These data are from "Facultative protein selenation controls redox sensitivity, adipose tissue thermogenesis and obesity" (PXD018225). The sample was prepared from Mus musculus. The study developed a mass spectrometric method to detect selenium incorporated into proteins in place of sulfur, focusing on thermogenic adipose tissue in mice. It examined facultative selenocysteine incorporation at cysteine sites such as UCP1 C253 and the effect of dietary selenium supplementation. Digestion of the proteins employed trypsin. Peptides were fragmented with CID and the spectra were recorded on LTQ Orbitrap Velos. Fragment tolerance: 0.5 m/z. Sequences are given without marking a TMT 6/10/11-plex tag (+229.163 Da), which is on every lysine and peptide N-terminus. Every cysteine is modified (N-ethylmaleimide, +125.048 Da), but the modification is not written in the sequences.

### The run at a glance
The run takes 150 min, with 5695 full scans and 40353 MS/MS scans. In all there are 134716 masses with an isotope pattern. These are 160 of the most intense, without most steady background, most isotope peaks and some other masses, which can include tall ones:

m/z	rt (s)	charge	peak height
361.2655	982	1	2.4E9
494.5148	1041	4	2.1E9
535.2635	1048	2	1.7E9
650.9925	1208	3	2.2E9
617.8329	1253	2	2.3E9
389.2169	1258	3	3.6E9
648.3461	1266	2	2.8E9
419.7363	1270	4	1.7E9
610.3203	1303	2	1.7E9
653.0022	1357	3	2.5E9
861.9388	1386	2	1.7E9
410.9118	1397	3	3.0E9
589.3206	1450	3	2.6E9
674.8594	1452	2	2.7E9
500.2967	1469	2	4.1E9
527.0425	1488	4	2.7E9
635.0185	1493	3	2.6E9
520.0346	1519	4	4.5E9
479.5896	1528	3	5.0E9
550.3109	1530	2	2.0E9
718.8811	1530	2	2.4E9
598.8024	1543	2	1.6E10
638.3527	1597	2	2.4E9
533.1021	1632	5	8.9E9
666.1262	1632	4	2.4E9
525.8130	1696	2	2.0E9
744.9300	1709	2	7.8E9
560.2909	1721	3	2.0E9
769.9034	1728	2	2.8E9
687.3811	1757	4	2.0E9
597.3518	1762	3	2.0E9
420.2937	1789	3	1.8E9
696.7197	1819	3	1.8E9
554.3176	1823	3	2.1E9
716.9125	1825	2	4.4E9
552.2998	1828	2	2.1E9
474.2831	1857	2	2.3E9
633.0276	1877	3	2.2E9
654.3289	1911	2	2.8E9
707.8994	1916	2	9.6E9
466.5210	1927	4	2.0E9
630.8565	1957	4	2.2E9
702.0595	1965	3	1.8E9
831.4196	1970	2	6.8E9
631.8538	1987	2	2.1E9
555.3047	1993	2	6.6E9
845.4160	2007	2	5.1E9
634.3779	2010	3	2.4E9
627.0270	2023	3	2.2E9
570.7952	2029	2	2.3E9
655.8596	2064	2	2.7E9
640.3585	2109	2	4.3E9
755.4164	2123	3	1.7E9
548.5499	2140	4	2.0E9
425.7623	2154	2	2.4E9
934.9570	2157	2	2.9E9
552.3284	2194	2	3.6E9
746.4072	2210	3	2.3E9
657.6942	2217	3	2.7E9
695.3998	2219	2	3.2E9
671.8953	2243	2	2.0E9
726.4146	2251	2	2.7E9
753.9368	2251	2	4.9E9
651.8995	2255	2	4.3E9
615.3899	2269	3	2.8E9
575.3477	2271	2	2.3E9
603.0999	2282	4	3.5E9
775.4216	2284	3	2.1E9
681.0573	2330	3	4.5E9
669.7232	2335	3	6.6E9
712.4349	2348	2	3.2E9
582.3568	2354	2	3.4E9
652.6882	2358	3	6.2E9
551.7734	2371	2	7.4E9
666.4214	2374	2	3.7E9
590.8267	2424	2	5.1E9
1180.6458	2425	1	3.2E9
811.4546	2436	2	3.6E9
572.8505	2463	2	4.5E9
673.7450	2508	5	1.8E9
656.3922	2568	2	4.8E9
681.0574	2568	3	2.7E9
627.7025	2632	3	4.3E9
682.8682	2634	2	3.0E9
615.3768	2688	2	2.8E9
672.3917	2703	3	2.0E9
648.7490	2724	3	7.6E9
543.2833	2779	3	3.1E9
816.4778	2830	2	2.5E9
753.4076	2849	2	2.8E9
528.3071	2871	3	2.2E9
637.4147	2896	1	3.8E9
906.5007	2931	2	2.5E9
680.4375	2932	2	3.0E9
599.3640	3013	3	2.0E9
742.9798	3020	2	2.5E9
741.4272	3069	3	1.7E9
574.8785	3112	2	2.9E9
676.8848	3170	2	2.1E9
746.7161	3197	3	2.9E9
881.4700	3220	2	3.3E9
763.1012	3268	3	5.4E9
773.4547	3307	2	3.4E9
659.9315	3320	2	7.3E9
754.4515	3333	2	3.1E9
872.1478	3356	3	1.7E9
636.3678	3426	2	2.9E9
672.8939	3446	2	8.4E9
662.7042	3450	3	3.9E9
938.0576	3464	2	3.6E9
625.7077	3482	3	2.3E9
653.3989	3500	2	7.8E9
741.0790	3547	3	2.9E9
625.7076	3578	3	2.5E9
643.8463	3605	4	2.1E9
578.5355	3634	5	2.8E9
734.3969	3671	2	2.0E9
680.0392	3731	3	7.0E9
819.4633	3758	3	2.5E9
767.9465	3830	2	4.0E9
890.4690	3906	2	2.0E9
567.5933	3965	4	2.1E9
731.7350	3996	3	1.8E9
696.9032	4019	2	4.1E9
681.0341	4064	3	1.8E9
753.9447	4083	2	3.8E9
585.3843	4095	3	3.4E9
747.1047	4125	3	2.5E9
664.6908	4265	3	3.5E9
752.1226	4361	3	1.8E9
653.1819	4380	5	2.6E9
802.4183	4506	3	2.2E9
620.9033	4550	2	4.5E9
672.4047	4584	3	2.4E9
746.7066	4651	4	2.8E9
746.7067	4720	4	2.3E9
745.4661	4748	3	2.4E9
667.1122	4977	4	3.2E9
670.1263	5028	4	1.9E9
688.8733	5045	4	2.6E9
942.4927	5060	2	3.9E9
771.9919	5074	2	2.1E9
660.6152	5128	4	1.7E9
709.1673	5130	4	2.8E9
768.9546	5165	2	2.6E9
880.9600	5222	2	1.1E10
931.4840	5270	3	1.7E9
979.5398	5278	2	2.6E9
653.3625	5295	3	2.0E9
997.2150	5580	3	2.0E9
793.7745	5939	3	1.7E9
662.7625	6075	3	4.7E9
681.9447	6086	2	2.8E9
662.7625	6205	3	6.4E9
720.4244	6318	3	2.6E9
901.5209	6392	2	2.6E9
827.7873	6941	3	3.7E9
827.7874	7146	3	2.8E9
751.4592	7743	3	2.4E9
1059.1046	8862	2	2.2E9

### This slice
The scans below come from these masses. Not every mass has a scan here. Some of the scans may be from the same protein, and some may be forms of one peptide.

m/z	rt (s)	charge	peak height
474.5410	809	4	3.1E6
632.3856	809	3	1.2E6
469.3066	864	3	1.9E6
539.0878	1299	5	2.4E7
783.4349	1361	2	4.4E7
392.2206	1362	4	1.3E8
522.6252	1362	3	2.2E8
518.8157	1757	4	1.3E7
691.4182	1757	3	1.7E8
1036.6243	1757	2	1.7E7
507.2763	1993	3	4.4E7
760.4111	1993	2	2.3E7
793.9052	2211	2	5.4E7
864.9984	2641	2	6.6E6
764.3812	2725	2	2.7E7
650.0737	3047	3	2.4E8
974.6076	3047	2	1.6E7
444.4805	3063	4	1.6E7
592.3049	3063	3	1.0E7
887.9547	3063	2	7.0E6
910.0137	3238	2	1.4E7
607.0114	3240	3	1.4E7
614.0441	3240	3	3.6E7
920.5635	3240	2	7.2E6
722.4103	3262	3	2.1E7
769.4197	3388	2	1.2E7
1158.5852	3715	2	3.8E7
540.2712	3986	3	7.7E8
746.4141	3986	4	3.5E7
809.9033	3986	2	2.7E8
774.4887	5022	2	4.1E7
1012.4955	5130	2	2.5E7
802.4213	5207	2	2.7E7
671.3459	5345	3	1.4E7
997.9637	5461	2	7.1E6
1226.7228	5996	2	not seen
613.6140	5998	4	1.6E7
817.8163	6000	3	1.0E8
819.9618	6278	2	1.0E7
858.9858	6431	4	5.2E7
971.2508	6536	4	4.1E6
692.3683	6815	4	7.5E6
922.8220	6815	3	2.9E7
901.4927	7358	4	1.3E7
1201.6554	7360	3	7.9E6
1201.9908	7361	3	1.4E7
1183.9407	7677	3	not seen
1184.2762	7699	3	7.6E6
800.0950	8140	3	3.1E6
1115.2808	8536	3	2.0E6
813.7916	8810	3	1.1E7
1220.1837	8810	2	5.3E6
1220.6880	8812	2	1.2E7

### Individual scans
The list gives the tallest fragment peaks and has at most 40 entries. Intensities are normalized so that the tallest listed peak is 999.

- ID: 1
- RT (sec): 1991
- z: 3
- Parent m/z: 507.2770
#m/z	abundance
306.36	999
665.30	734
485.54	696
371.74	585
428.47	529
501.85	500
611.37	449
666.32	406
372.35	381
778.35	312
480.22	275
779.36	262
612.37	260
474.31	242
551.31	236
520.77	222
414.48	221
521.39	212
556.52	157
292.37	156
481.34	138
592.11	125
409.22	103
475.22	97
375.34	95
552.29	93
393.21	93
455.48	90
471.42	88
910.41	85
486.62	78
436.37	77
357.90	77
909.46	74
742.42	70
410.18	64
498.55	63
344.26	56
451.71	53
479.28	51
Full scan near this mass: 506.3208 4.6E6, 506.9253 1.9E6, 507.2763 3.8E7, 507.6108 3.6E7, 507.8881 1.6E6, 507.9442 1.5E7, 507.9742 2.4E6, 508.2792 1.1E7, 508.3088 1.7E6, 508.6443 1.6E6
What each peak is: 306.36 is b3^2; 371.74 is b4^2; 409.22 is y3; 428.47 is b5^2; 455.48 is y8^2; 474.31 is b2; 475.22 is b2 13C; 480.22 is y4; 485.54 is b6^2; 520.77 is b7^2; 551.31 is y5; 552.29 is y5 13C; 556.52 is b8^2; 592.11 is b9^2; 611.37 is b3; 665.30 is y6; 666.32 is y6 13C; 742.42 is b4; 778.35 is y7; 909.46 is y8
Best match: MIHMLNAAAYR [secure, 99%]

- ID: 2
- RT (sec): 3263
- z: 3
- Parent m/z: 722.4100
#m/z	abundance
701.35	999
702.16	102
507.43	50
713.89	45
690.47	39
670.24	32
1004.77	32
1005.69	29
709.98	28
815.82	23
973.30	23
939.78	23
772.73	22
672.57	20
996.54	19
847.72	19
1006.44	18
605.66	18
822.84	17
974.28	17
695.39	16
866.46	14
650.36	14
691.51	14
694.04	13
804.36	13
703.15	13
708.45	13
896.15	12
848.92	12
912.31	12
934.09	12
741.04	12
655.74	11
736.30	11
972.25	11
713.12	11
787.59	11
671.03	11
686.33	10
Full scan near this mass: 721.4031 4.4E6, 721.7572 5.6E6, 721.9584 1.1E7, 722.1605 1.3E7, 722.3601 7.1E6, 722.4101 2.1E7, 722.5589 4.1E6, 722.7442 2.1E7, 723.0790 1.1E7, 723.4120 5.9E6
What each peak is: 507.43 is b5^2; 670.24 is b8^2; 939.78 is b13^2
Best match: LESPKPVESFASM(ox)LR [probable, 90%]

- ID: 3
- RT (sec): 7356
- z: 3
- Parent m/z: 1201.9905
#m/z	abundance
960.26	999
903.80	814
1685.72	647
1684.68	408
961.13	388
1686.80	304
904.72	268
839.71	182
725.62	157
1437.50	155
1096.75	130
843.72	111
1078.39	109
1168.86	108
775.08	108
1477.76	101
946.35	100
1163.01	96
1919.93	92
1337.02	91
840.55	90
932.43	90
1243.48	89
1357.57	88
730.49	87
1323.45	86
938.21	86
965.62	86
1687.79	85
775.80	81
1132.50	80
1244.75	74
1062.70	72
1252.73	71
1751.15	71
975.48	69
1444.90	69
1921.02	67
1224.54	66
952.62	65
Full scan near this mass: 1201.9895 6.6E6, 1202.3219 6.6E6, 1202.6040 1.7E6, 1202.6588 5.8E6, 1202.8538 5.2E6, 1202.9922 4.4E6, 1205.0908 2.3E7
What each peak is: 725.62 is b9^2; 730.49 is y6; 775.08 is b10^2; 839.71 is b11^2; 903.80 is b12^2; 932.43 is y8; 960.26 is b13^2; 1078.39 is y9-NH3; 1224.54 is y10; 1437.50 is b21^2; 1684.68 is y14
Best match: SLDKGTLYIVEQIPTYVEYSDQTNVLR picked at isotope +1 [probable, 90%]

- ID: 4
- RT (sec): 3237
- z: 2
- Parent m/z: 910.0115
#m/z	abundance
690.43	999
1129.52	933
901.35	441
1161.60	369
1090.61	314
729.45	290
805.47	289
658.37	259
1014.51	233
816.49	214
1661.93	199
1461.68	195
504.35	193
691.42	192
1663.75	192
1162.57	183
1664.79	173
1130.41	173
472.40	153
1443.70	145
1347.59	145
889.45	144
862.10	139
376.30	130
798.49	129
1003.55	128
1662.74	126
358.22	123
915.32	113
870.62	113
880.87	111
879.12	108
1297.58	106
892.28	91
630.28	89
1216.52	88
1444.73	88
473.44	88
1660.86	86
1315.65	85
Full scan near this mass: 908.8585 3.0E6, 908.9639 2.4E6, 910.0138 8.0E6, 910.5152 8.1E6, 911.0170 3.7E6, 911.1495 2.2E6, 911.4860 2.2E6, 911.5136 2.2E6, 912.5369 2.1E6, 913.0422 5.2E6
What each peak is: 358.22 is b1; 376.30 is y1; 472.40 is b2; 504.35 is y2; 630.28 is a3; 658.37 is b3; 690.43 is y4; 691.42 is y4 13C; 729.45 is b4; 798.49 is b5-H2O; 805.47 is y5; 816.49 is b5; 901.35 is precursor-H2O^2; 915.32 is b6; 1003.55 is y7; 1014.51 is b7; 1090.61 is y8; 1129.52 is b8; 1130.41 is b8 13C; 1161.60 is y9; 1162.57 is y9 13C; 1216.52 is b9; 1297.58 is b10-H2O; 1315.65 is b10; 1347.59 is y10; 1443.70 is b11; 1444.73 is b11 13C; 1461.68 is y11
Best match: QNWASVVDSVQK [secure, 99%]

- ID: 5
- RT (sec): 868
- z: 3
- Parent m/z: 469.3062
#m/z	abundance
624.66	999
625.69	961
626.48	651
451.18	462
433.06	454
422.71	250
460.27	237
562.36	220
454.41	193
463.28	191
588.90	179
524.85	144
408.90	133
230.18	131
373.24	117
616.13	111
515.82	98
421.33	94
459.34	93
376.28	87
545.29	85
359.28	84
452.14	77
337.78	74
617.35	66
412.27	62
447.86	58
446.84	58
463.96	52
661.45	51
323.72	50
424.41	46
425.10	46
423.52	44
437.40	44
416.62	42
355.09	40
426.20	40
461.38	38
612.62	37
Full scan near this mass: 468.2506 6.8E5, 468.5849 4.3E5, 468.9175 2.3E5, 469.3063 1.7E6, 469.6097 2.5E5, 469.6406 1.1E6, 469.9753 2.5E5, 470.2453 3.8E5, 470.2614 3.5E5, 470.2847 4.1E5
What each peak is: 337.78 is b2^2; 359.28 is y1-NH3; 373.24 is b3^2; 376.28 is y1; 422.71 is b4^2; 451.18 is b5^2; 515.82 is b6^2; 545.29 is y6^2 or y3-NH3; 562.36 is y3; 661.45 is y4
Best match: SKAVGEK [secure, 98%]

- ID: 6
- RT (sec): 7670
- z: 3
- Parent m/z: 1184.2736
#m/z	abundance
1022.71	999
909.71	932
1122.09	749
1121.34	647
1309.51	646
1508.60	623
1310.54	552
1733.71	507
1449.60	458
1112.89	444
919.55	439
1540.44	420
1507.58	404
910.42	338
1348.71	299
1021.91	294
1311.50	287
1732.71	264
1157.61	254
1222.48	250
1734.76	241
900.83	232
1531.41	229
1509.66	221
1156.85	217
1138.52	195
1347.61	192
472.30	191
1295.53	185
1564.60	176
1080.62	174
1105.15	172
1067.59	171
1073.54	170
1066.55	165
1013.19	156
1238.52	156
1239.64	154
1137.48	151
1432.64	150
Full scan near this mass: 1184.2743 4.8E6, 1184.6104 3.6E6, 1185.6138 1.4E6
What each peak is: 472.30 is y4 or b2-H2O; 900.83 is y19-NH3^2 or y19-H2O^2; 909.71 is y19^2; 1021.91 is y21^2; 1066.55 is y10; 1121.34 is y23^2; 1137.48 is y11 or b7; 1156.85 is y24^2; 1238.52 is b8; 1309.51 is b9; 1310.54 is b9 13C; 1347.61 is y13; 1507.58 is b11; 1732.71 is b13
Best match: LFSYM(ox)YSTAPTPQPGTGGTPLAGFGYGLPISR picked at isotope +1 [uncertain, 55%] / LFSYM(ox)YSTAPTPQ(deam)PGTGGTPLAGFGYGLPISR [outside chance, 15%] / another sequence or form [outside chance, 30%]
The extra dalton could be deamidation or an isotope peak.

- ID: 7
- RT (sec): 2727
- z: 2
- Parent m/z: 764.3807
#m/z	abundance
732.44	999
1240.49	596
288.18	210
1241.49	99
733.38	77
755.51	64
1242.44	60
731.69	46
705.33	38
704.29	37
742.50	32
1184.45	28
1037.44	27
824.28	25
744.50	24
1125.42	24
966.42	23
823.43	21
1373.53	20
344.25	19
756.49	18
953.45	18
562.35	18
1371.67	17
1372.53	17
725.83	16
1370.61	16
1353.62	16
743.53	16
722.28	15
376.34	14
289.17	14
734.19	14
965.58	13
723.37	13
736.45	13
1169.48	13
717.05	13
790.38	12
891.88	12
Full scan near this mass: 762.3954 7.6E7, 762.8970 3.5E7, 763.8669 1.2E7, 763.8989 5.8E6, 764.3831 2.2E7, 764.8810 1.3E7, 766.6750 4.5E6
What each peak is: 288.18 is y2; 755.51 is precursor-H2O^2; 790.38 is b4; 953.45 is b5; 966.42 is y7; 1125.42 is b7; 1184.45 is y9; 1240.49 is b8; 1241.49 is b8 13C; 1353.62 is b9
Best match: NFACYTADIR [secure, 99%]

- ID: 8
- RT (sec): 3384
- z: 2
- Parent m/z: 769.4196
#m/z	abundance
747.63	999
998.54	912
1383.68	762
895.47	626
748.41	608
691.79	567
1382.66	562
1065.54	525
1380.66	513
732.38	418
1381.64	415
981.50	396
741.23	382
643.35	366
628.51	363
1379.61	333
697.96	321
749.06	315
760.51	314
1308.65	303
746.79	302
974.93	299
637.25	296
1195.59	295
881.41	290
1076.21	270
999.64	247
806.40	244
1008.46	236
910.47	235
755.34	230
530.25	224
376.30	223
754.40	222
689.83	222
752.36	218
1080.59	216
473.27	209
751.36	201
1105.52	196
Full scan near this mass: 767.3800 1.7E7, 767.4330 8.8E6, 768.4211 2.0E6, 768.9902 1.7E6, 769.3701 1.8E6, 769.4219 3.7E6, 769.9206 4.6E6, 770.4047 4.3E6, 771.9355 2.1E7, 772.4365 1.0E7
What each peak is: 376.30 is y1; 473.27 is b2; 530.25 is b3; 643.35 is b4; 732.38 is y4; 760.51 is precursor-H2O^2; 806.40 is b5; 895.47 is y5; 1008.46 is y6; 1065.54 is y7; 1105.52 is b7
Best match: GWGLYCAGK [secure, 99%]

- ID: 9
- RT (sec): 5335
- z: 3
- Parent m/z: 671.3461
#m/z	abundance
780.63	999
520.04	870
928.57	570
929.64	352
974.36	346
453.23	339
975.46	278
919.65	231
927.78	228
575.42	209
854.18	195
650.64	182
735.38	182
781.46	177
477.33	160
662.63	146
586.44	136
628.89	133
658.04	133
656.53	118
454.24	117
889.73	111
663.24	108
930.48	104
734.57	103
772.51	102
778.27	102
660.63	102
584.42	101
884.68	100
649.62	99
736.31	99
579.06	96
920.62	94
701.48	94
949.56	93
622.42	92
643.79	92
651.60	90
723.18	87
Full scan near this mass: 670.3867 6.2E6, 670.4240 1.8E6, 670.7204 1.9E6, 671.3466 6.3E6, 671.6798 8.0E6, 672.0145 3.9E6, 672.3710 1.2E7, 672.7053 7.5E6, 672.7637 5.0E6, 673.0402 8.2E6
What each peak is: 453.23 is y3; 454.24 is y3 13C; 520.04 is y6^2; 723.18 is b7^2; 734.57 is y9^2; 778.27 is y10^2; 780.63 is b8^2; 854.18 is b9^2; 919.65 is b10^2; 974.36 is b5
Best match: CSWQDLKDFMR [secure, 98%]

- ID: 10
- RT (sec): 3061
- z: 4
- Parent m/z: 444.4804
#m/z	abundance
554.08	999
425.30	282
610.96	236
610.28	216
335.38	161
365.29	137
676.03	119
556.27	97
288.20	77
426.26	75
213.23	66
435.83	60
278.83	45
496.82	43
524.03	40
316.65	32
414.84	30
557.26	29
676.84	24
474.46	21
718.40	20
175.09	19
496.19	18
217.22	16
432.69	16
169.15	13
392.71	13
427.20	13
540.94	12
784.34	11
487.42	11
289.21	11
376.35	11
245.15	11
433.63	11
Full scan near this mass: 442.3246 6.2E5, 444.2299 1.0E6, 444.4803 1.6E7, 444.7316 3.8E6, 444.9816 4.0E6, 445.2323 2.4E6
What each peak is: 213.23 is y3^2; 278.83 is y4^2; 288.20 is y2; 316.65 is y7^3; 335.38 is y5^2; 365.29 is b3^2; 414.84 is b4^2; 425.30 is y3; 426.26 is y3 13C; 474.46 is y7^2; 524.03 is y8^2; 554.08 is b6^2; 556.27 is y4; 557.26 is y4 13C; 610.28 is b7^2; 676.03 is b8^2
Best match: RCDVYDIMHLR [secure, 99%]

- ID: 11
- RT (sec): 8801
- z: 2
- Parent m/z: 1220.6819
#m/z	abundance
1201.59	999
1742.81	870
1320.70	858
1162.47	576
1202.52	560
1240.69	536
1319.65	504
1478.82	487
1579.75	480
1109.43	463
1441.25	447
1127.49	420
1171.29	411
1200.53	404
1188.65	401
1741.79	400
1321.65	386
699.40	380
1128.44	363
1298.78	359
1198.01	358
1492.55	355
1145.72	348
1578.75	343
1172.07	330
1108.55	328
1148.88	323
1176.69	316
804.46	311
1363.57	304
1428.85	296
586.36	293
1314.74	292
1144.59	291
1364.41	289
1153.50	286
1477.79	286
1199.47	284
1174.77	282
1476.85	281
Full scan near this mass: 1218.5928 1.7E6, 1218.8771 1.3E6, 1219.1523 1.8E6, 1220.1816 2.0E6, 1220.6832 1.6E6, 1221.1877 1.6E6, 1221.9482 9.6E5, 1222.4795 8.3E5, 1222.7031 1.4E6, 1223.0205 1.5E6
What each peak is: 586.36 is b3; 699.40 is b4; 1108.55 is b7-H2O; 1109.43 is b7-NH3; 1144.59 is y10; 1201.59 is y11; 1202.52 is y11 13C; 1314.74 is y12; 1477.79 is y13; 1578.75 is y14; 1741.79 is y15
Best match: ENLIYTYIGPVLVSVN(deam)PYR [uncertain, 45%] / another sequence or form [uncertain, 55%]

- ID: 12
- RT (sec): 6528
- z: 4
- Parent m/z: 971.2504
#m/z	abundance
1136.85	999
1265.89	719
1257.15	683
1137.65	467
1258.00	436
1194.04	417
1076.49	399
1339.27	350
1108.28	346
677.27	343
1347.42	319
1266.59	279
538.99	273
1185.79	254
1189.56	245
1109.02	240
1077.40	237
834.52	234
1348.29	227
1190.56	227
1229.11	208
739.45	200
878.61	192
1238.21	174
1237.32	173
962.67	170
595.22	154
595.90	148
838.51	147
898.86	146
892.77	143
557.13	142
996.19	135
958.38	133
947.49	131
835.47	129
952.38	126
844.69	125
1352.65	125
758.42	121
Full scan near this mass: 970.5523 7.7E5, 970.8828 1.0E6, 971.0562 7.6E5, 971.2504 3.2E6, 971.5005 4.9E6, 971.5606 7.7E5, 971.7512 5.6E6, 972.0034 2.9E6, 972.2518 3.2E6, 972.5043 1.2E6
What each peak is: 557.13 is y8^2 or b3; 739.45 is y17^3; 758.42 is y18^3; 834.52 is b14^2; 878.61 is y13^2; 947.49 is b7; 1076.49 is b8; 1077.40 is b8 13C; 1108.28 is y17^2; 1136.85 is y18^2; 1189.56 is b9; 1190.56 is b9 13C; 1194.04 is y19^2; 1237.32 is y20^2; 1265.89 is y21^2; 1347.42 is y22^2; 1352.65 is b10
Best match: VPMN(deam)GFAELYGSNGPQSFTVEQWGTPDKLPR [favoured, 80%] / another sequence or form [outside chance, 20%]

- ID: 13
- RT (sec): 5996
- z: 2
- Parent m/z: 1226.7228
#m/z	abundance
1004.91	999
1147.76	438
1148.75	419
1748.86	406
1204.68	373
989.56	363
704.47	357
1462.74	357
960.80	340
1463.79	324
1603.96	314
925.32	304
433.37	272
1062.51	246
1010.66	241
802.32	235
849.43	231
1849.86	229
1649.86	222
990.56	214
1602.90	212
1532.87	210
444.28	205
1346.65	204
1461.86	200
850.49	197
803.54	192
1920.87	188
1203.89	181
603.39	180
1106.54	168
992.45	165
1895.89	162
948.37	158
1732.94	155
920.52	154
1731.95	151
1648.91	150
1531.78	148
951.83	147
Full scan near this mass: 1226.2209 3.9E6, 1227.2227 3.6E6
What each peak is: 433.37 is y2; 444.28 is b2; 603.39 is y4; 704.47 is y5; 802.32 is y11^2; 803.54 is y6; 849.43 is b5; 920.52 is b6; 948.37 is y13^2; 989.56 is y7; 990.56 is y7 13C; 1004.91 is y14^2; 1010.66 is b14^2; 1062.51 is y15^2; 1106.54 is b8; 1346.65 is y8; 1461.86 is y9; 1532.87 is y10; 1603.96 is y11; 1649.86 is b10; 1731.95 is b11-NH3; 1732.94 is y12; 1748.86 is b11; 1849.86 is b12; 1895.89 is y13
Best match: VDLYEAAN(deam)KWVTAVGK [probable, 85%] / another sequence or form [outside chance, 15%]

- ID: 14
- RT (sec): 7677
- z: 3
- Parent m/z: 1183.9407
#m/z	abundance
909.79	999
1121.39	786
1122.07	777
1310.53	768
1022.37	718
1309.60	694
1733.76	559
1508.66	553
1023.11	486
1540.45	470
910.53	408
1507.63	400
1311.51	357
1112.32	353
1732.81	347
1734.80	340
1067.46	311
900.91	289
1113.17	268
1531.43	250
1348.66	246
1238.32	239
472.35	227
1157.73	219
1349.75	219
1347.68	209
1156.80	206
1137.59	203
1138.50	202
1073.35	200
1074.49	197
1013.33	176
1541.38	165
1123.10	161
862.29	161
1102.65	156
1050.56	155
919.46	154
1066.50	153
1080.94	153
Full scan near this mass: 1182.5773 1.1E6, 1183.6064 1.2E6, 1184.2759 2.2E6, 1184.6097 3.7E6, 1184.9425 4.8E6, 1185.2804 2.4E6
What each peak is: 472.35 is y4; 862.29 is y8; 900.91 is y19-NH3^2 or y19-H2O^2; 909.79 is y19^2; 1022.37 is y21^2; 1023.11 is b17^2; 1050.56 is b6; 1066.50 is y10; 1121.39 is y23^2; 1137.59 is y11 or b7; 1156.80 is y24^2; 1238.32 is b8; 1309.60 is b9; 1347.68 is y13; 1507.63 is b11; 1732.81 is b13
Best match: LFSYM(ox)YSTAPTPQPGTGGTPLAGFGYGLPISR [probable, 90%]

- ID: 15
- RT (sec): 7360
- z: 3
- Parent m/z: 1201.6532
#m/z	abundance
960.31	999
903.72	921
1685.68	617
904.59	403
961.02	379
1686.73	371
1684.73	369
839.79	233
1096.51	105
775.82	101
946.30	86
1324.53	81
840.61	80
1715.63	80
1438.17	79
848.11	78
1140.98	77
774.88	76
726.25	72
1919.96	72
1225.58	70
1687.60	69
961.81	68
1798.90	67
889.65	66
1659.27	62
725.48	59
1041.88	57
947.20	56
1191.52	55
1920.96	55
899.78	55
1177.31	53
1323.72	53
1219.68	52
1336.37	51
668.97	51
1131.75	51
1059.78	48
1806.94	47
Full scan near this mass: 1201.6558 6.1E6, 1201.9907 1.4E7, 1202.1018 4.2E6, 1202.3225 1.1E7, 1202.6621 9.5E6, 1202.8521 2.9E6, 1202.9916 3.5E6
What each peak is: 668.97 is b8^2; 725.48 is b9^2; 774.88 is b10^2; 839.79 is b11^2; 899.78 is y15^2; 903.72 is b12^2; 960.31 is b13^2; 1096.51 is y26^3; 1131.75 is b16-H2O^2; 1140.98 is b16^2; 1323.72 is y11; 1336.37 is b19^2; 1684.73 is y14
Best match: SLDKGTLYIVEQIPTYVEYSDQTNVLR [probable, 90%]

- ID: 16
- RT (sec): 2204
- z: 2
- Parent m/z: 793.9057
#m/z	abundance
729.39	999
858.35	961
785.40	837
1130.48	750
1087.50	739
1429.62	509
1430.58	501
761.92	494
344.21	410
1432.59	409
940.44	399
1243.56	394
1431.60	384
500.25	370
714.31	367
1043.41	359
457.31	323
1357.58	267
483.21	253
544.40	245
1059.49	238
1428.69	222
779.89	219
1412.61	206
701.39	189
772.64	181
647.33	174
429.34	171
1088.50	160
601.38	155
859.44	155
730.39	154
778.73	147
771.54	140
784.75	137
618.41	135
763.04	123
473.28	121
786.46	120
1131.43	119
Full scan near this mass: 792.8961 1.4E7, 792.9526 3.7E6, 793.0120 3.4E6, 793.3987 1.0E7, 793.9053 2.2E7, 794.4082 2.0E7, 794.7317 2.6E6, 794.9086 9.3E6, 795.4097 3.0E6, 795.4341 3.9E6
What each peak is: 344.21 is b1; 429.34 is a2; 457.31 is b2; 483.21 is y3-NH3; 500.25 is y3; 544.40 is b3; 601.38 is b4; 647.33 is y4; 701.39 is a5; 729.39 is b5; 730.39 is b5 13C; 784.75 is precursor-H2O^2; 858.35 is y6; 859.44 is y6 13C; 940.44 is b7; 1043.41 is y8; 1087.50 is b8; 1088.50 is b8 13C; 1130.48 is y9; 1131.43 is y9 13C; 1243.56 is y10; 1412.61 is b10
Best match: NLSGQPNFPCR [secure, 99%]

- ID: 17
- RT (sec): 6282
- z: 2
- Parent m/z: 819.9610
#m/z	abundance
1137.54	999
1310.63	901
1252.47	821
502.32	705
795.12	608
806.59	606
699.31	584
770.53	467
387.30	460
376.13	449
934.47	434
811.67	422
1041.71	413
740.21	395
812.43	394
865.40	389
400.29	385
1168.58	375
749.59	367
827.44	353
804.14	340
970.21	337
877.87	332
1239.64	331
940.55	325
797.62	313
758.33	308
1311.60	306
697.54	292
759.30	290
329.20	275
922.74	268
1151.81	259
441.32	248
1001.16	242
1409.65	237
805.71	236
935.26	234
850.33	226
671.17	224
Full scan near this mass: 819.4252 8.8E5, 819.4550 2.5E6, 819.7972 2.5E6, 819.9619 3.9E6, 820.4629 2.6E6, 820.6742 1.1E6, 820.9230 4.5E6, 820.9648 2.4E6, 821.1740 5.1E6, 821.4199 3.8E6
What each peak is: 329.20 is b1; 387.30 is y3; 400.29 is b2; 502.32 is y4; 699.31 is b4; 827.44 is y7; 940.55 is y8; 1137.54 is b8; 1168.58 is y9; 1239.64 is y10; 1310.63 is y11; 1311.60 is y11 13C
Best match: VAACLPIDDVLR [secure, 99%]

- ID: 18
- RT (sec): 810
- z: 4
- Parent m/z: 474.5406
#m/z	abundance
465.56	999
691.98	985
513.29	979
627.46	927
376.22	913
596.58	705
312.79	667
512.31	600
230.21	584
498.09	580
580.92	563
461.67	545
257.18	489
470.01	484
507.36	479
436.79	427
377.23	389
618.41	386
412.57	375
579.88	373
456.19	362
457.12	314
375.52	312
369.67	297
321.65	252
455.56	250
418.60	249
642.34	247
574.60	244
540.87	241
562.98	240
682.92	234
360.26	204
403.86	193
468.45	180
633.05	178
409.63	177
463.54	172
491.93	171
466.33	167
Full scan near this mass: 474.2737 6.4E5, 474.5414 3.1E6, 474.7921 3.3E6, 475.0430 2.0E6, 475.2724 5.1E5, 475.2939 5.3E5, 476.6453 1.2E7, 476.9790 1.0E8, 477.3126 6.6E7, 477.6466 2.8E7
What each peak is: 321.65 is y3^2; 376.22 is y1; 436.79 is y5^2; 470.01 is precursor-H2O^4; 512.31 is b5^2; 513.29 is y2; 562.98 is b6^2; 627.46 is b7^2; 642.34 is y3; 682.92 is b8-H2O^2; 691.98 is b8^2
Best match: KVLSHTEEHK [secure, 99%]

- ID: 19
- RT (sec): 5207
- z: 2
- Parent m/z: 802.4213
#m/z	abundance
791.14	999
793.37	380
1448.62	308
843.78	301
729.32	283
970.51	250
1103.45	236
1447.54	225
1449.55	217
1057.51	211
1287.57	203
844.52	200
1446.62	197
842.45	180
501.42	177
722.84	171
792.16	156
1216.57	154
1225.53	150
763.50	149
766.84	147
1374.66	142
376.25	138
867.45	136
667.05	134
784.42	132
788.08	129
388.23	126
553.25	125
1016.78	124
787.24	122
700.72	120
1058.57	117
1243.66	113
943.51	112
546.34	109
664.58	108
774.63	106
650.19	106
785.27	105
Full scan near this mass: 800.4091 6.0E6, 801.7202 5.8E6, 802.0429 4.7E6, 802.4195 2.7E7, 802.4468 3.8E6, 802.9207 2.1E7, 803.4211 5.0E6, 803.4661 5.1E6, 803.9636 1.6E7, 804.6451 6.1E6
What each peak is: 388.23 is b2; 501.42 is b3; 729.32 is b4; 793.37 is precursor-H2O^2; 842.45 is b5; 970.51 is b6; 1057.51 is b7; 1058.57 is b7 13C; 1103.45 is y7; 1216.57 is y8; 1225.53 is b8-H2O; 1243.66 is b8; 1287.57 is y9
Best match: SAICIQSWWR [secure, 99%]

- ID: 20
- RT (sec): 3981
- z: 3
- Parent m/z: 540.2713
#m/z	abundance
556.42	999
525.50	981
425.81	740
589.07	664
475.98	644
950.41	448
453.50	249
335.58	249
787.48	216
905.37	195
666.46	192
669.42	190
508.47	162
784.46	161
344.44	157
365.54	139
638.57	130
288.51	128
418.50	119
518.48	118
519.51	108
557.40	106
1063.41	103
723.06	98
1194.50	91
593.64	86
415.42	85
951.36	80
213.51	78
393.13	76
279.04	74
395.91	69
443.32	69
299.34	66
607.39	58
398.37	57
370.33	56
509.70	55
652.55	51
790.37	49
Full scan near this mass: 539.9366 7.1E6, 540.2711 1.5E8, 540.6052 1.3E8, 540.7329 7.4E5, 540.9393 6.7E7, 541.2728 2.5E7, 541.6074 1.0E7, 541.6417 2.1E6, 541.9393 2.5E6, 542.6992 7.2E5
Against scan 10, this peptide measures about 156.10 Da lighter. The peaks in common include that scan's y3^2, y4, y4^2 and y5^2. Moved by the same mass, divided by the ion's charge: that scan's b6^2 to 475.98 (b5^2 here).
What each peak is: 213.51 is y3^2; 279.04 is y4^2; 335.58 is y5^2; 393.13 is y6^2; 418.50 is b4^2; 475.98 is b5^2; 556.42 is y4; 557.40 is y4 13C; 589.07 is b7-H2O^2; 666.46 is b8^2; 669.42 is y5; 723.06 is b9^2; 784.46 is y6; 950.41 is b5; 951.36 is b5 13C; 1063.41 is b6; 1194.50 is b7
Best match: CDVYDIMHLR [secure, 99%]

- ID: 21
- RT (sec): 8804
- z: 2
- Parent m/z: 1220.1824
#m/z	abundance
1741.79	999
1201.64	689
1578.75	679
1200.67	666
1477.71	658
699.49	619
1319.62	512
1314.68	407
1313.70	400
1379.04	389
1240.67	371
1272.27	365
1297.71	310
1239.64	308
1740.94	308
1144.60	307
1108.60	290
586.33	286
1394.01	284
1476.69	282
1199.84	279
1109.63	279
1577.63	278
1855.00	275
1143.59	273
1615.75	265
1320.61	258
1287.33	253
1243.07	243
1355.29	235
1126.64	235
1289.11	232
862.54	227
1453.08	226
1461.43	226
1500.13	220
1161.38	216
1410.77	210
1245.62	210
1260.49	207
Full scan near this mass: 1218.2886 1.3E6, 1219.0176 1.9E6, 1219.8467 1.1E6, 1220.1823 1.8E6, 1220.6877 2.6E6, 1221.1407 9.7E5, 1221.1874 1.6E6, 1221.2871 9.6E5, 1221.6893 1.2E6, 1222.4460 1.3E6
What each peak is: 586.33 is b3; 699.49 is b4; 862.54 is b5; 1108.60 is b7-H2O; 1126.64 is b7 or y10-NH3; 1143.59 is y10; 1200.67 is y11; 1239.64 is b8; 1313.70 is y12; 1314.68 is y12 13C; 1476.69 is y13; 1740.94 is y15
Best match: ENLIYTYIGPVLVSVNPYR [probable, 90%]

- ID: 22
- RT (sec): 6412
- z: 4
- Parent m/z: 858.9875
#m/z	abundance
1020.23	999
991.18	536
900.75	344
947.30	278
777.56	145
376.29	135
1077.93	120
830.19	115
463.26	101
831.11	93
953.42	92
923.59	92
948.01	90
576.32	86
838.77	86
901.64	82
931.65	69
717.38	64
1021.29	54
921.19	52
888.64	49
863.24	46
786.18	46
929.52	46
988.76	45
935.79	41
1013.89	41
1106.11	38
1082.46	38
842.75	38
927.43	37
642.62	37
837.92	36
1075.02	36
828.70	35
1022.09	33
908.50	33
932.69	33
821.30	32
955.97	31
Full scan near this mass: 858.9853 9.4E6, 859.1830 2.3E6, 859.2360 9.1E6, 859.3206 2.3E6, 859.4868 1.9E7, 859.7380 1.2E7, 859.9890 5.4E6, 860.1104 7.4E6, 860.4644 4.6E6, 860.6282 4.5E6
What each peak is: 376.29 is y1; 463.26 is y2; 576.32 is y3; 777.56 is b13-H2O^2; 830.19 is b14^2; 931.65 is y14^2; 1075.02 is y17^2
Best match: QLSDLGAQLESSISPSDKAEAISALSK [favoured, 75%] / another sequence or form [outside chance, 25%]

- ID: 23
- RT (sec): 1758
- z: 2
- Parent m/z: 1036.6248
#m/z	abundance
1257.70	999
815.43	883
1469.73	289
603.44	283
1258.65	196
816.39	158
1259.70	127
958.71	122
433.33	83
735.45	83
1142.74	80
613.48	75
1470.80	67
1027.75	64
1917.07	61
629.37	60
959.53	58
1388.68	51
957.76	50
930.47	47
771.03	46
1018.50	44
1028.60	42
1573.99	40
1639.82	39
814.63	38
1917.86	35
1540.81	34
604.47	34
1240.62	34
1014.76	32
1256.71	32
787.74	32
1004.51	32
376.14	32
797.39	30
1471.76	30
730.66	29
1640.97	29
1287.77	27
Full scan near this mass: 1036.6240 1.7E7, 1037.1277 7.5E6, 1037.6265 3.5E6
What each peak is: 376.14 is y1; 433.33 is y2; 603.44 is y4; 604.47 is y4 13C; 613.48 is b4; 629.37 is b8^2; 730.66 is y10^2; 735.45 is b10^2; 771.03 is b11^2; 787.74 is y11^2; 797.39 is y6-H2O; 815.43 is y6; 816.39 is y6 13C; 930.47 is y7; 1027.75 is precursor-H2O^2; 1142.74 is b7; 1240.62 is b8-NH3; 1257.70 is b8; 1258.65 is b8 13C; 1287.77 is y8; 1388.68 is y9; 1469.73 is b10; 1470.80 is b10 13C; 1540.81 is b11; 1573.99 is y11; 1639.82 is b12; 1640.97 is b12 13C
Best match: GIVNATKDPDAVGK [secure, 99%]

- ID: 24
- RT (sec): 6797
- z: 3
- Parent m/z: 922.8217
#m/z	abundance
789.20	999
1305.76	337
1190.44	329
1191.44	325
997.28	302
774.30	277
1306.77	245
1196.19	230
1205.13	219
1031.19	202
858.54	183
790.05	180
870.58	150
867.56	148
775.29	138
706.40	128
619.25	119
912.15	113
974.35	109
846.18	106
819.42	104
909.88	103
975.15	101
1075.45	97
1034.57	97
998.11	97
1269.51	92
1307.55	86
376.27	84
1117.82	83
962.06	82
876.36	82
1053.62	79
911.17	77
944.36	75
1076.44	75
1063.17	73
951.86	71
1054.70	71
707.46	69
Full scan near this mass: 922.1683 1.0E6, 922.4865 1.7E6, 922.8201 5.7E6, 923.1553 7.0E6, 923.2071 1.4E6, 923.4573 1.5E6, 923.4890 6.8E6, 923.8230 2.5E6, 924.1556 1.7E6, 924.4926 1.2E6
What each peak is: 376.27 is y1; 619.25 is y4; 706.40 is y5; 707.46 is y5 13C; 774.30 is b5; 775.29 is b5 13C; 789.20 is y10^2; 819.42 is y6; 858.54 is b11-H2O^2; 867.56 is b11^2; 912.15 is y12^2; 944.36 is b7; 974.35 is b13^2; 997.28 is y14^2; 1031.19 is b14^2; 1075.45 is b8; 1076.44 is b8 13C; 1190.44 is b9; 1196.19 is b18^2
Best match: EGGWDAVMDWKDVLSGGEK [secure, 99%]

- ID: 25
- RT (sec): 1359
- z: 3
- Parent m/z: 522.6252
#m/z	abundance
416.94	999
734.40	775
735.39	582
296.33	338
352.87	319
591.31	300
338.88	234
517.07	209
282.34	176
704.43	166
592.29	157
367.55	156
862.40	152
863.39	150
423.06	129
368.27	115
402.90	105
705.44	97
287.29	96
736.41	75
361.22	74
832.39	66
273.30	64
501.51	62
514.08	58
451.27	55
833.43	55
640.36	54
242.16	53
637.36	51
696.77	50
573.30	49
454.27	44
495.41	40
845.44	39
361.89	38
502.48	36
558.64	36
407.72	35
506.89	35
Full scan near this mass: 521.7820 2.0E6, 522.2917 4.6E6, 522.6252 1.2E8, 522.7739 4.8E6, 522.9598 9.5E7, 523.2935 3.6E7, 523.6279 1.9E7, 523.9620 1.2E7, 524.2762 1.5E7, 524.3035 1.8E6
What each peak is: 287.29 is b3-H2O^2; 296.33 is b3^2; 352.87 is b4^2; 367.55 is y5^2; 407.72 is b5-H2O^2; 416.94 is b5^2; 451.27 is y3; 454.27 is b2; 573.30 is b3-H2O; 591.31 is b3; 592.29 is b3 13C; 637.36 is y4; 704.43 is b4; 705.44 is b4 13C; 734.40 is y5; 832.39 is b5; 845.44 is y6-NH3; 862.40 is y6
Best match: HSHIQPWYLR [secure, 99%]

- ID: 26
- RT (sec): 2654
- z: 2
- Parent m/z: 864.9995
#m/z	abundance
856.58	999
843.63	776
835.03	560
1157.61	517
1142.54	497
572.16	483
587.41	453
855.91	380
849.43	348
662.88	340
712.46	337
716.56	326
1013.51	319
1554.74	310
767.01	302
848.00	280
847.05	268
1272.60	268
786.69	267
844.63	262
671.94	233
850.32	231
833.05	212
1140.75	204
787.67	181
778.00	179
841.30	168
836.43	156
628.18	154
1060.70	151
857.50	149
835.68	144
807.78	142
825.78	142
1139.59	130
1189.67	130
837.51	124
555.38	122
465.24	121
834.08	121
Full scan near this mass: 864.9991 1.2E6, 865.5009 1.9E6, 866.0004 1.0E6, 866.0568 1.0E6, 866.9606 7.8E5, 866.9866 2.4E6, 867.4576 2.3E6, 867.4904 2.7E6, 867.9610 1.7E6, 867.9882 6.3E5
What each peak is: 555.38 is b3-NH3; 572.16 is b3; 587.41 is y5; 671.94 is b10^2; 716.56 is y6; 778.00 is b12^2; 855.91 is precursor-H2O^2; 1013.51 is b7; 1139.59 is y10-H2O; 1142.54 is b8; 1157.61 is y10; 1272.60 is y11; 1554.74 is b12
Best match: ARDQLAEELSVLR [secure, 99%]

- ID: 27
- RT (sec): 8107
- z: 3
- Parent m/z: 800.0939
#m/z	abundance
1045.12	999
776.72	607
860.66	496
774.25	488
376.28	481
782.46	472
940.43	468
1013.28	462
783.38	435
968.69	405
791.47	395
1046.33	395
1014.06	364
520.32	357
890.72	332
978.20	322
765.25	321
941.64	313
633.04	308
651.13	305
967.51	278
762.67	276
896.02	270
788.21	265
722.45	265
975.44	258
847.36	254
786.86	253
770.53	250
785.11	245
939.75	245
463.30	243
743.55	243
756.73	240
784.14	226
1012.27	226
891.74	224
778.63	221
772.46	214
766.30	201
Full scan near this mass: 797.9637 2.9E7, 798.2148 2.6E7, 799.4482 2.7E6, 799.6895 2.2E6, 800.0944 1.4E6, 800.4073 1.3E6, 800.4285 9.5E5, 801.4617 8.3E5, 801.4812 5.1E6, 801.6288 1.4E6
What each peak is: 376.28 is y1; 463.30 is y2; 520.32 is y3; 633.04 is b9^2; 776.72 is b12^2; 847.36 is y5; 890.72 is b13^2; 940.43 is b14^2; 968.69 is b15^2; 1012.27 is b16^2
Best match: LFPNTMLFASEACVGSK [probable, 90%]

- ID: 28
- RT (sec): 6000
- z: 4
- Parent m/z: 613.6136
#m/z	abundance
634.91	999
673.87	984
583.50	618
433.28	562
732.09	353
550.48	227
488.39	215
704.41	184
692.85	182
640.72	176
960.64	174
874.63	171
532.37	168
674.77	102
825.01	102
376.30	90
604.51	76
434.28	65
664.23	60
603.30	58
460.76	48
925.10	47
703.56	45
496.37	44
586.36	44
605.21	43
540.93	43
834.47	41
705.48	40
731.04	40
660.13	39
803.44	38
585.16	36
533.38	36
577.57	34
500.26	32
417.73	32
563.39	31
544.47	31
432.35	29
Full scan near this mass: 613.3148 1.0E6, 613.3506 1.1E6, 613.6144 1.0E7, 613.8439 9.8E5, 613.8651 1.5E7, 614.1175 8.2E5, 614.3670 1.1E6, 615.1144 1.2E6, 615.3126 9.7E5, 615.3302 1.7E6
Against scan 13, this peptide measures about 1.01 Da lighter. The peaks in common include scan 13's y2, y4, y5 and y6.
What each peak is: 376.30 is y1; 433.28 is y2; 434.28 is y2 13C; 532.37 is y3; 533.38 is y3 13C; 586.36 is y4-NH3; 603.30 is y4; 673.87 is y8^2; 704.41 is y5; 705.48 is y5 13C; 731.04 is y9^2; 732.09 is b9^2; 803.44 is y6; 825.01 is b10^2; 874.63 is b11^2; 925.10 is b12^2; 960.64 is b13^2
Best match: VDLYEAANKWVTAVGK [secure, 99%]

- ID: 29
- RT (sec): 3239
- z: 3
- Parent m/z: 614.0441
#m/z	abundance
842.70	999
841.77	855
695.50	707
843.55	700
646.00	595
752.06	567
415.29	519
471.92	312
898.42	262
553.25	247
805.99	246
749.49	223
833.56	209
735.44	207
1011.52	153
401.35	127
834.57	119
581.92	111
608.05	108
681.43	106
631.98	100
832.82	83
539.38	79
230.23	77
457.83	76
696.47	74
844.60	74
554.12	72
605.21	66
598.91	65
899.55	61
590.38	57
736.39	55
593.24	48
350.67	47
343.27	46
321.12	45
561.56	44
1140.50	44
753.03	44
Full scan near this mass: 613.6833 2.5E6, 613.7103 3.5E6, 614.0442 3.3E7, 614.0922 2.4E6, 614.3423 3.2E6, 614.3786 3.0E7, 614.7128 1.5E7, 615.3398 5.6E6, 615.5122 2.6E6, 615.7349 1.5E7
What each peak is: 321.12 is y2-NH3; 343.27 is b1; 350.67 is b2^2; 415.29 is b3^2; 471.92 is b4^2; 553.25 is b5^2; 581.92 is b6^2; 608.05 is precursor-H2O^3; 646.00 is b7^2; 695.50 is b8^2; 735.44 is y6; 736.39 is y6 13C; 749.49 is y10^2; 752.06 is b9^2; 833.56 is b10^2; 898.42 is y7; 899.55 is y7 13C; 1011.52 is y8; 1140.50 is y9
Best match: LKELYGQVLYR [secure, 99%]

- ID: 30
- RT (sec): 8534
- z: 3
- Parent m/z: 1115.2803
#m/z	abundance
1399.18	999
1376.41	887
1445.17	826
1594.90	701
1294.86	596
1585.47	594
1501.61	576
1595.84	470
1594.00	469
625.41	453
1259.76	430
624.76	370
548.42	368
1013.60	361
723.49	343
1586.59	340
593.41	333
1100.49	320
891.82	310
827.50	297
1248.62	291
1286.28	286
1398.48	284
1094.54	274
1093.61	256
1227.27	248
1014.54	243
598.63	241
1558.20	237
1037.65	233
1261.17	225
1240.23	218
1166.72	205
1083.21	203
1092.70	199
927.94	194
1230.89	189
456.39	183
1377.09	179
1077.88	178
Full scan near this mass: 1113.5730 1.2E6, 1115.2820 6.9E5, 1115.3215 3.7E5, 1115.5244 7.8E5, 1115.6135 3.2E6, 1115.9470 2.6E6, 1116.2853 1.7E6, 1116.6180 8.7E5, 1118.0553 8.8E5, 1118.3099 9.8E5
What each peak is: 456.39 is b2; 548.42 is y4; 593.41 is b3; 827.50 is b5; 891.82 is y13^2; 1013.60 is b7; 1014.54 is b7 13C; 1094.54 is b8-H2O; 1227.27 is b18^2; 1230.89 is y19^2; 1248.62 is y8; 1294.86 is y21^2; 1376.41 is y22^2; 1399.18 is b21^2; 1445.17 is y23^2; 1501.61 is y24^2; 1585.47 is b24^2
Best match: LLHYAGEVTYSVTGFLDKNNDLLFR [secure, 99%]

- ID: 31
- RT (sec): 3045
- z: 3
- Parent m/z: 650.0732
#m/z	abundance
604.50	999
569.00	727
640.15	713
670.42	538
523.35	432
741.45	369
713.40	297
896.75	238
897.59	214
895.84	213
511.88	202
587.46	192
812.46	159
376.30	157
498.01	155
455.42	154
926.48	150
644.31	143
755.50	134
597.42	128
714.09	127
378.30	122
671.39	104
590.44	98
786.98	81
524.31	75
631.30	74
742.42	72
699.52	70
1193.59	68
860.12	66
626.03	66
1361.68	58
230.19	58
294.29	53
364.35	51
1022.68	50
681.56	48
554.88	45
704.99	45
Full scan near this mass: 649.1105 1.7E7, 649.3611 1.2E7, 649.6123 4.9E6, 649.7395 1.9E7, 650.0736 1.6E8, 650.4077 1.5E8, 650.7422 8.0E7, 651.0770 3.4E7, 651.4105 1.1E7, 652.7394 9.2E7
What each peak is: 294.29 is b1^2; 376.30 is y1; 378.30 is b3^2; 455.42 is b5^2 or y6-NH3^2; 511.88 is b6^2; 523.35 is y2; 524.31 is y2 13C; 569.00 is b7^2; 587.46 is b1; 597.42 is y9^2; 604.50 is b8^2; 640.15 is b9^2; 644.31 is precursor-H2O^3; 670.42 is y3; 671.39 is y3 13C; 681.56 is y11^2; 713.40 is b10^2; 741.45 is y4; 742.42 is y4 13C; 755.50 is b3; 786.98 is b11^2; 812.46 is y5; 926.48 is y6; 1022.68 is b6; 1193.59 is y9; 1361.68 is y11
Best match: KPAPGLNAAFFK [secure, 99%]

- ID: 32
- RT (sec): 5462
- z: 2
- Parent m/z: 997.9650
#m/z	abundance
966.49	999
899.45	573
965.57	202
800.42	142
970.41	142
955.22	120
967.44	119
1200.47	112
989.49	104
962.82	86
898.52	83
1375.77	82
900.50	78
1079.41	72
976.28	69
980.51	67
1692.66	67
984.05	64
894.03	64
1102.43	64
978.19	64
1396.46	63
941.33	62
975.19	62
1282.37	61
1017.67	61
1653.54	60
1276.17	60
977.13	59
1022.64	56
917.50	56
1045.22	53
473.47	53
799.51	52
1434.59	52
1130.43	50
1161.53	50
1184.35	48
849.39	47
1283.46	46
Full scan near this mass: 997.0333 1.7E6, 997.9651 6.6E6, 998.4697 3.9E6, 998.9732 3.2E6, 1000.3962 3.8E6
What each peak is: 941.33 is b5; 1282.37 is y9; 1283.46 is y9 13C
Best match: LEQLCEEFSEEER [uncertain, 60%] / another sequence or form [uncertain, 40%]

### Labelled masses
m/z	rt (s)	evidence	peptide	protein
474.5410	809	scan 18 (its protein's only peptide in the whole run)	KVLSHTEEHK	Hacd2 (rests on one peptide)
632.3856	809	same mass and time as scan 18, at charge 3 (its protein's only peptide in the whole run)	KVLSHTEEHK	Hacd2 (rests on one peptide)
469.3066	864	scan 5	SKAVGEK	Ndufa9
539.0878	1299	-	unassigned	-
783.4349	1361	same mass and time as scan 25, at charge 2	HSHIQPWYLR	Ptges2
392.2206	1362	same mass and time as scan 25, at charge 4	HSHIQPWYLR	Ptges2
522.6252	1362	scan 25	HSHIQPWYLR	Ptges2
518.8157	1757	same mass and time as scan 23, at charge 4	GIVNATKDPDAVGK	Ndufa9
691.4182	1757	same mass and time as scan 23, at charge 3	GIVNATKDPDAVGK	Ndufa9
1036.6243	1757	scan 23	GIVNATKDPDAVGK	Ndufa9
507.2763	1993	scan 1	MIHMLNAAAYR	Abcd2
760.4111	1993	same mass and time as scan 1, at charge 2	MIHMLNAAAYR	Abcd2
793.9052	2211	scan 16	NLSGQPNFPCR	Tm9sf3
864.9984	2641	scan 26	ARDQLAEELSVLR	Golga4
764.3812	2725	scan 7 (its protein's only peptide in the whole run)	NFACYTADIR	Rigi (rests on one peptide)
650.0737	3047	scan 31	KPAPGLNAAFFK	Abcd2
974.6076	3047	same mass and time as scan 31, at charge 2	KPAPGLNAAFFK	Abcd2
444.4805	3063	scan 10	RCDVYDIMHLR	Ndufa9
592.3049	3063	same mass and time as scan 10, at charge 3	RCDVYDIMHLR	Ndufa9
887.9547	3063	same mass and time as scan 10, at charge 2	RCDVYDIMHLR	Ndufa9
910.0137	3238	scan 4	QNWASVVDSVQK	Golga4
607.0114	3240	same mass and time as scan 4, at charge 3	QNWASVVDSVQK	Golga4
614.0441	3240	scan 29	LKELYGQVLYR	Srp72
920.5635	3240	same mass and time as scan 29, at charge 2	LKELYGQVLYR	Srp72
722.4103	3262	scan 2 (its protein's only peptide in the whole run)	LESPKPVESFASM(ox)LR	Mrps28 (rests on one peptide)
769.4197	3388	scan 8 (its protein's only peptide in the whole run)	GWGLYCAGK	Spr (rests on one peptide)
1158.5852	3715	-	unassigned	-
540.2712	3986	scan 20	CDVYDIMHLR	Ndufa9
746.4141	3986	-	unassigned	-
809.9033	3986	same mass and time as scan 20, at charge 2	CDVYDIMHLR	Ndufa9
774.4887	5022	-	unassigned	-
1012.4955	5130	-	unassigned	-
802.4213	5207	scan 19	SAICIQSWWR	Myo1c
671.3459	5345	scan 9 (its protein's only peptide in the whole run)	CSWQDLKDFMR	Srsf6 (rests on one peptide)
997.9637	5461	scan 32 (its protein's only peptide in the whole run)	LEQLCEEFSEEER (uncertain)	Ggnbp2, if the peptide is right (rests on one peptide)
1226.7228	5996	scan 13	VDLYEAAN(deam)KWVTAVGK	Ptges2
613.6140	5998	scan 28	VDLYEAANKWVTAVGK	Ptges2
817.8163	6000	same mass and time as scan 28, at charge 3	VDLYEAANKWVTAVGK	Ptges2
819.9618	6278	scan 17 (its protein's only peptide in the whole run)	VAACLPIDDVLR	Crbn (rests on one peptide)
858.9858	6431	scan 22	QLSDLGAQLESSISPSDKAEAISALSK (uncertain)	Golga4, if the peptide is right
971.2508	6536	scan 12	VPMN(deam)GFAELYGSNGPQSFTVEQWGTPDKLPR (uncertain)	Nedd4, if the peptide is right
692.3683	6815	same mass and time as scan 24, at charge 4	EGGWDAVMDWKDVLSGGEK	Abcd2
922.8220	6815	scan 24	EGGWDAVMDWKDVLSGGEK	Abcd2
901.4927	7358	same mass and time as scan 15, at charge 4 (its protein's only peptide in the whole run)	SLDKGTLYIVEQIPTYVEYSDQTNVLR	Plbd1 (rests on one peptide)
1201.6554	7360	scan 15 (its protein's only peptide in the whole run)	SLDKGTLYIVEQIPTYVEYSDQTNVLR	Plbd1 (rests on one peptide)
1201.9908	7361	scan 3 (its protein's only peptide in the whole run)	SLDKGTLYIVEQIPTYVEYSDQTNVLR picked at isotope +1	Plbd1 (rests on one peptide)
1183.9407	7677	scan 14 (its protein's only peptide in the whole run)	LFSYM(ox)YSTAPTPQPGTGGTPLAGFGYGLPISR	Pdk2 (rests on one peptide)
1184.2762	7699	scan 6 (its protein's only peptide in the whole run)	LFSYM(ox)YSTAPTPQPGTGGTPLAGFGYGLPISR picked at isotope +1 (uncertain)	Pdk2, if the peptide is right (rests on one peptide)
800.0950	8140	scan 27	LFPNTMLFASEACVGSK	Gba1
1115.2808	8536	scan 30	LLHYAGEVTYSVTGFLDKNNDLLFR	Myo1c
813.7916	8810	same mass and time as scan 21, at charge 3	ENLIYTYIGPVLVSVNPYR	Myo1c
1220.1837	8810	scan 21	ENLIYTYIGPVLVSVNPYR	Myo1c
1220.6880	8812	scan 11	ENLIYTYIGPVLVSVN(deam)PYR (only a guess)	Myo1c, if the peptide is right

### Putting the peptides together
- Scans 1, 24 and 31: 3 peptides of ATP-binding cassette sub-family D member 2 (Abcd2, Q61285). These scans cover residues 1-11, 75-86 and 597-615 of its 741 residues.
- Scans 4 and 26: 2 peptides of Golgin subfamily A member 4 (Golga4, Q91VW5). These scans cover residues 719-731 and 1840-1851 of its 2238 residues. Scan 22 may belong here too.
- Scans 5, 10, 20 and 23: 4 peptides of NADH dehydrogenase [ubiquinone] 1 alpha subcomplex subunit 9, mitochondrial (Ndufa9, Q9DC69). These scans cover residues 85-95, 183-189 and 248-261 of its 377 residues.
- Scans 13, 25 and 28: 2 peptides of Prostaglandin E synthase 2 (Ptges2, Q8BWM0). These scans cover residues 304-319 and 355-364 of its 384 residues.
- Scans 19, 21 and 30: 3 peptides of Unconventional myosin-Ic (Myo1c, Q9WTI7). These scans cover residues 73-91, 544-568 and 760-769 of its 1063 residues. Scan 11 may belong here too.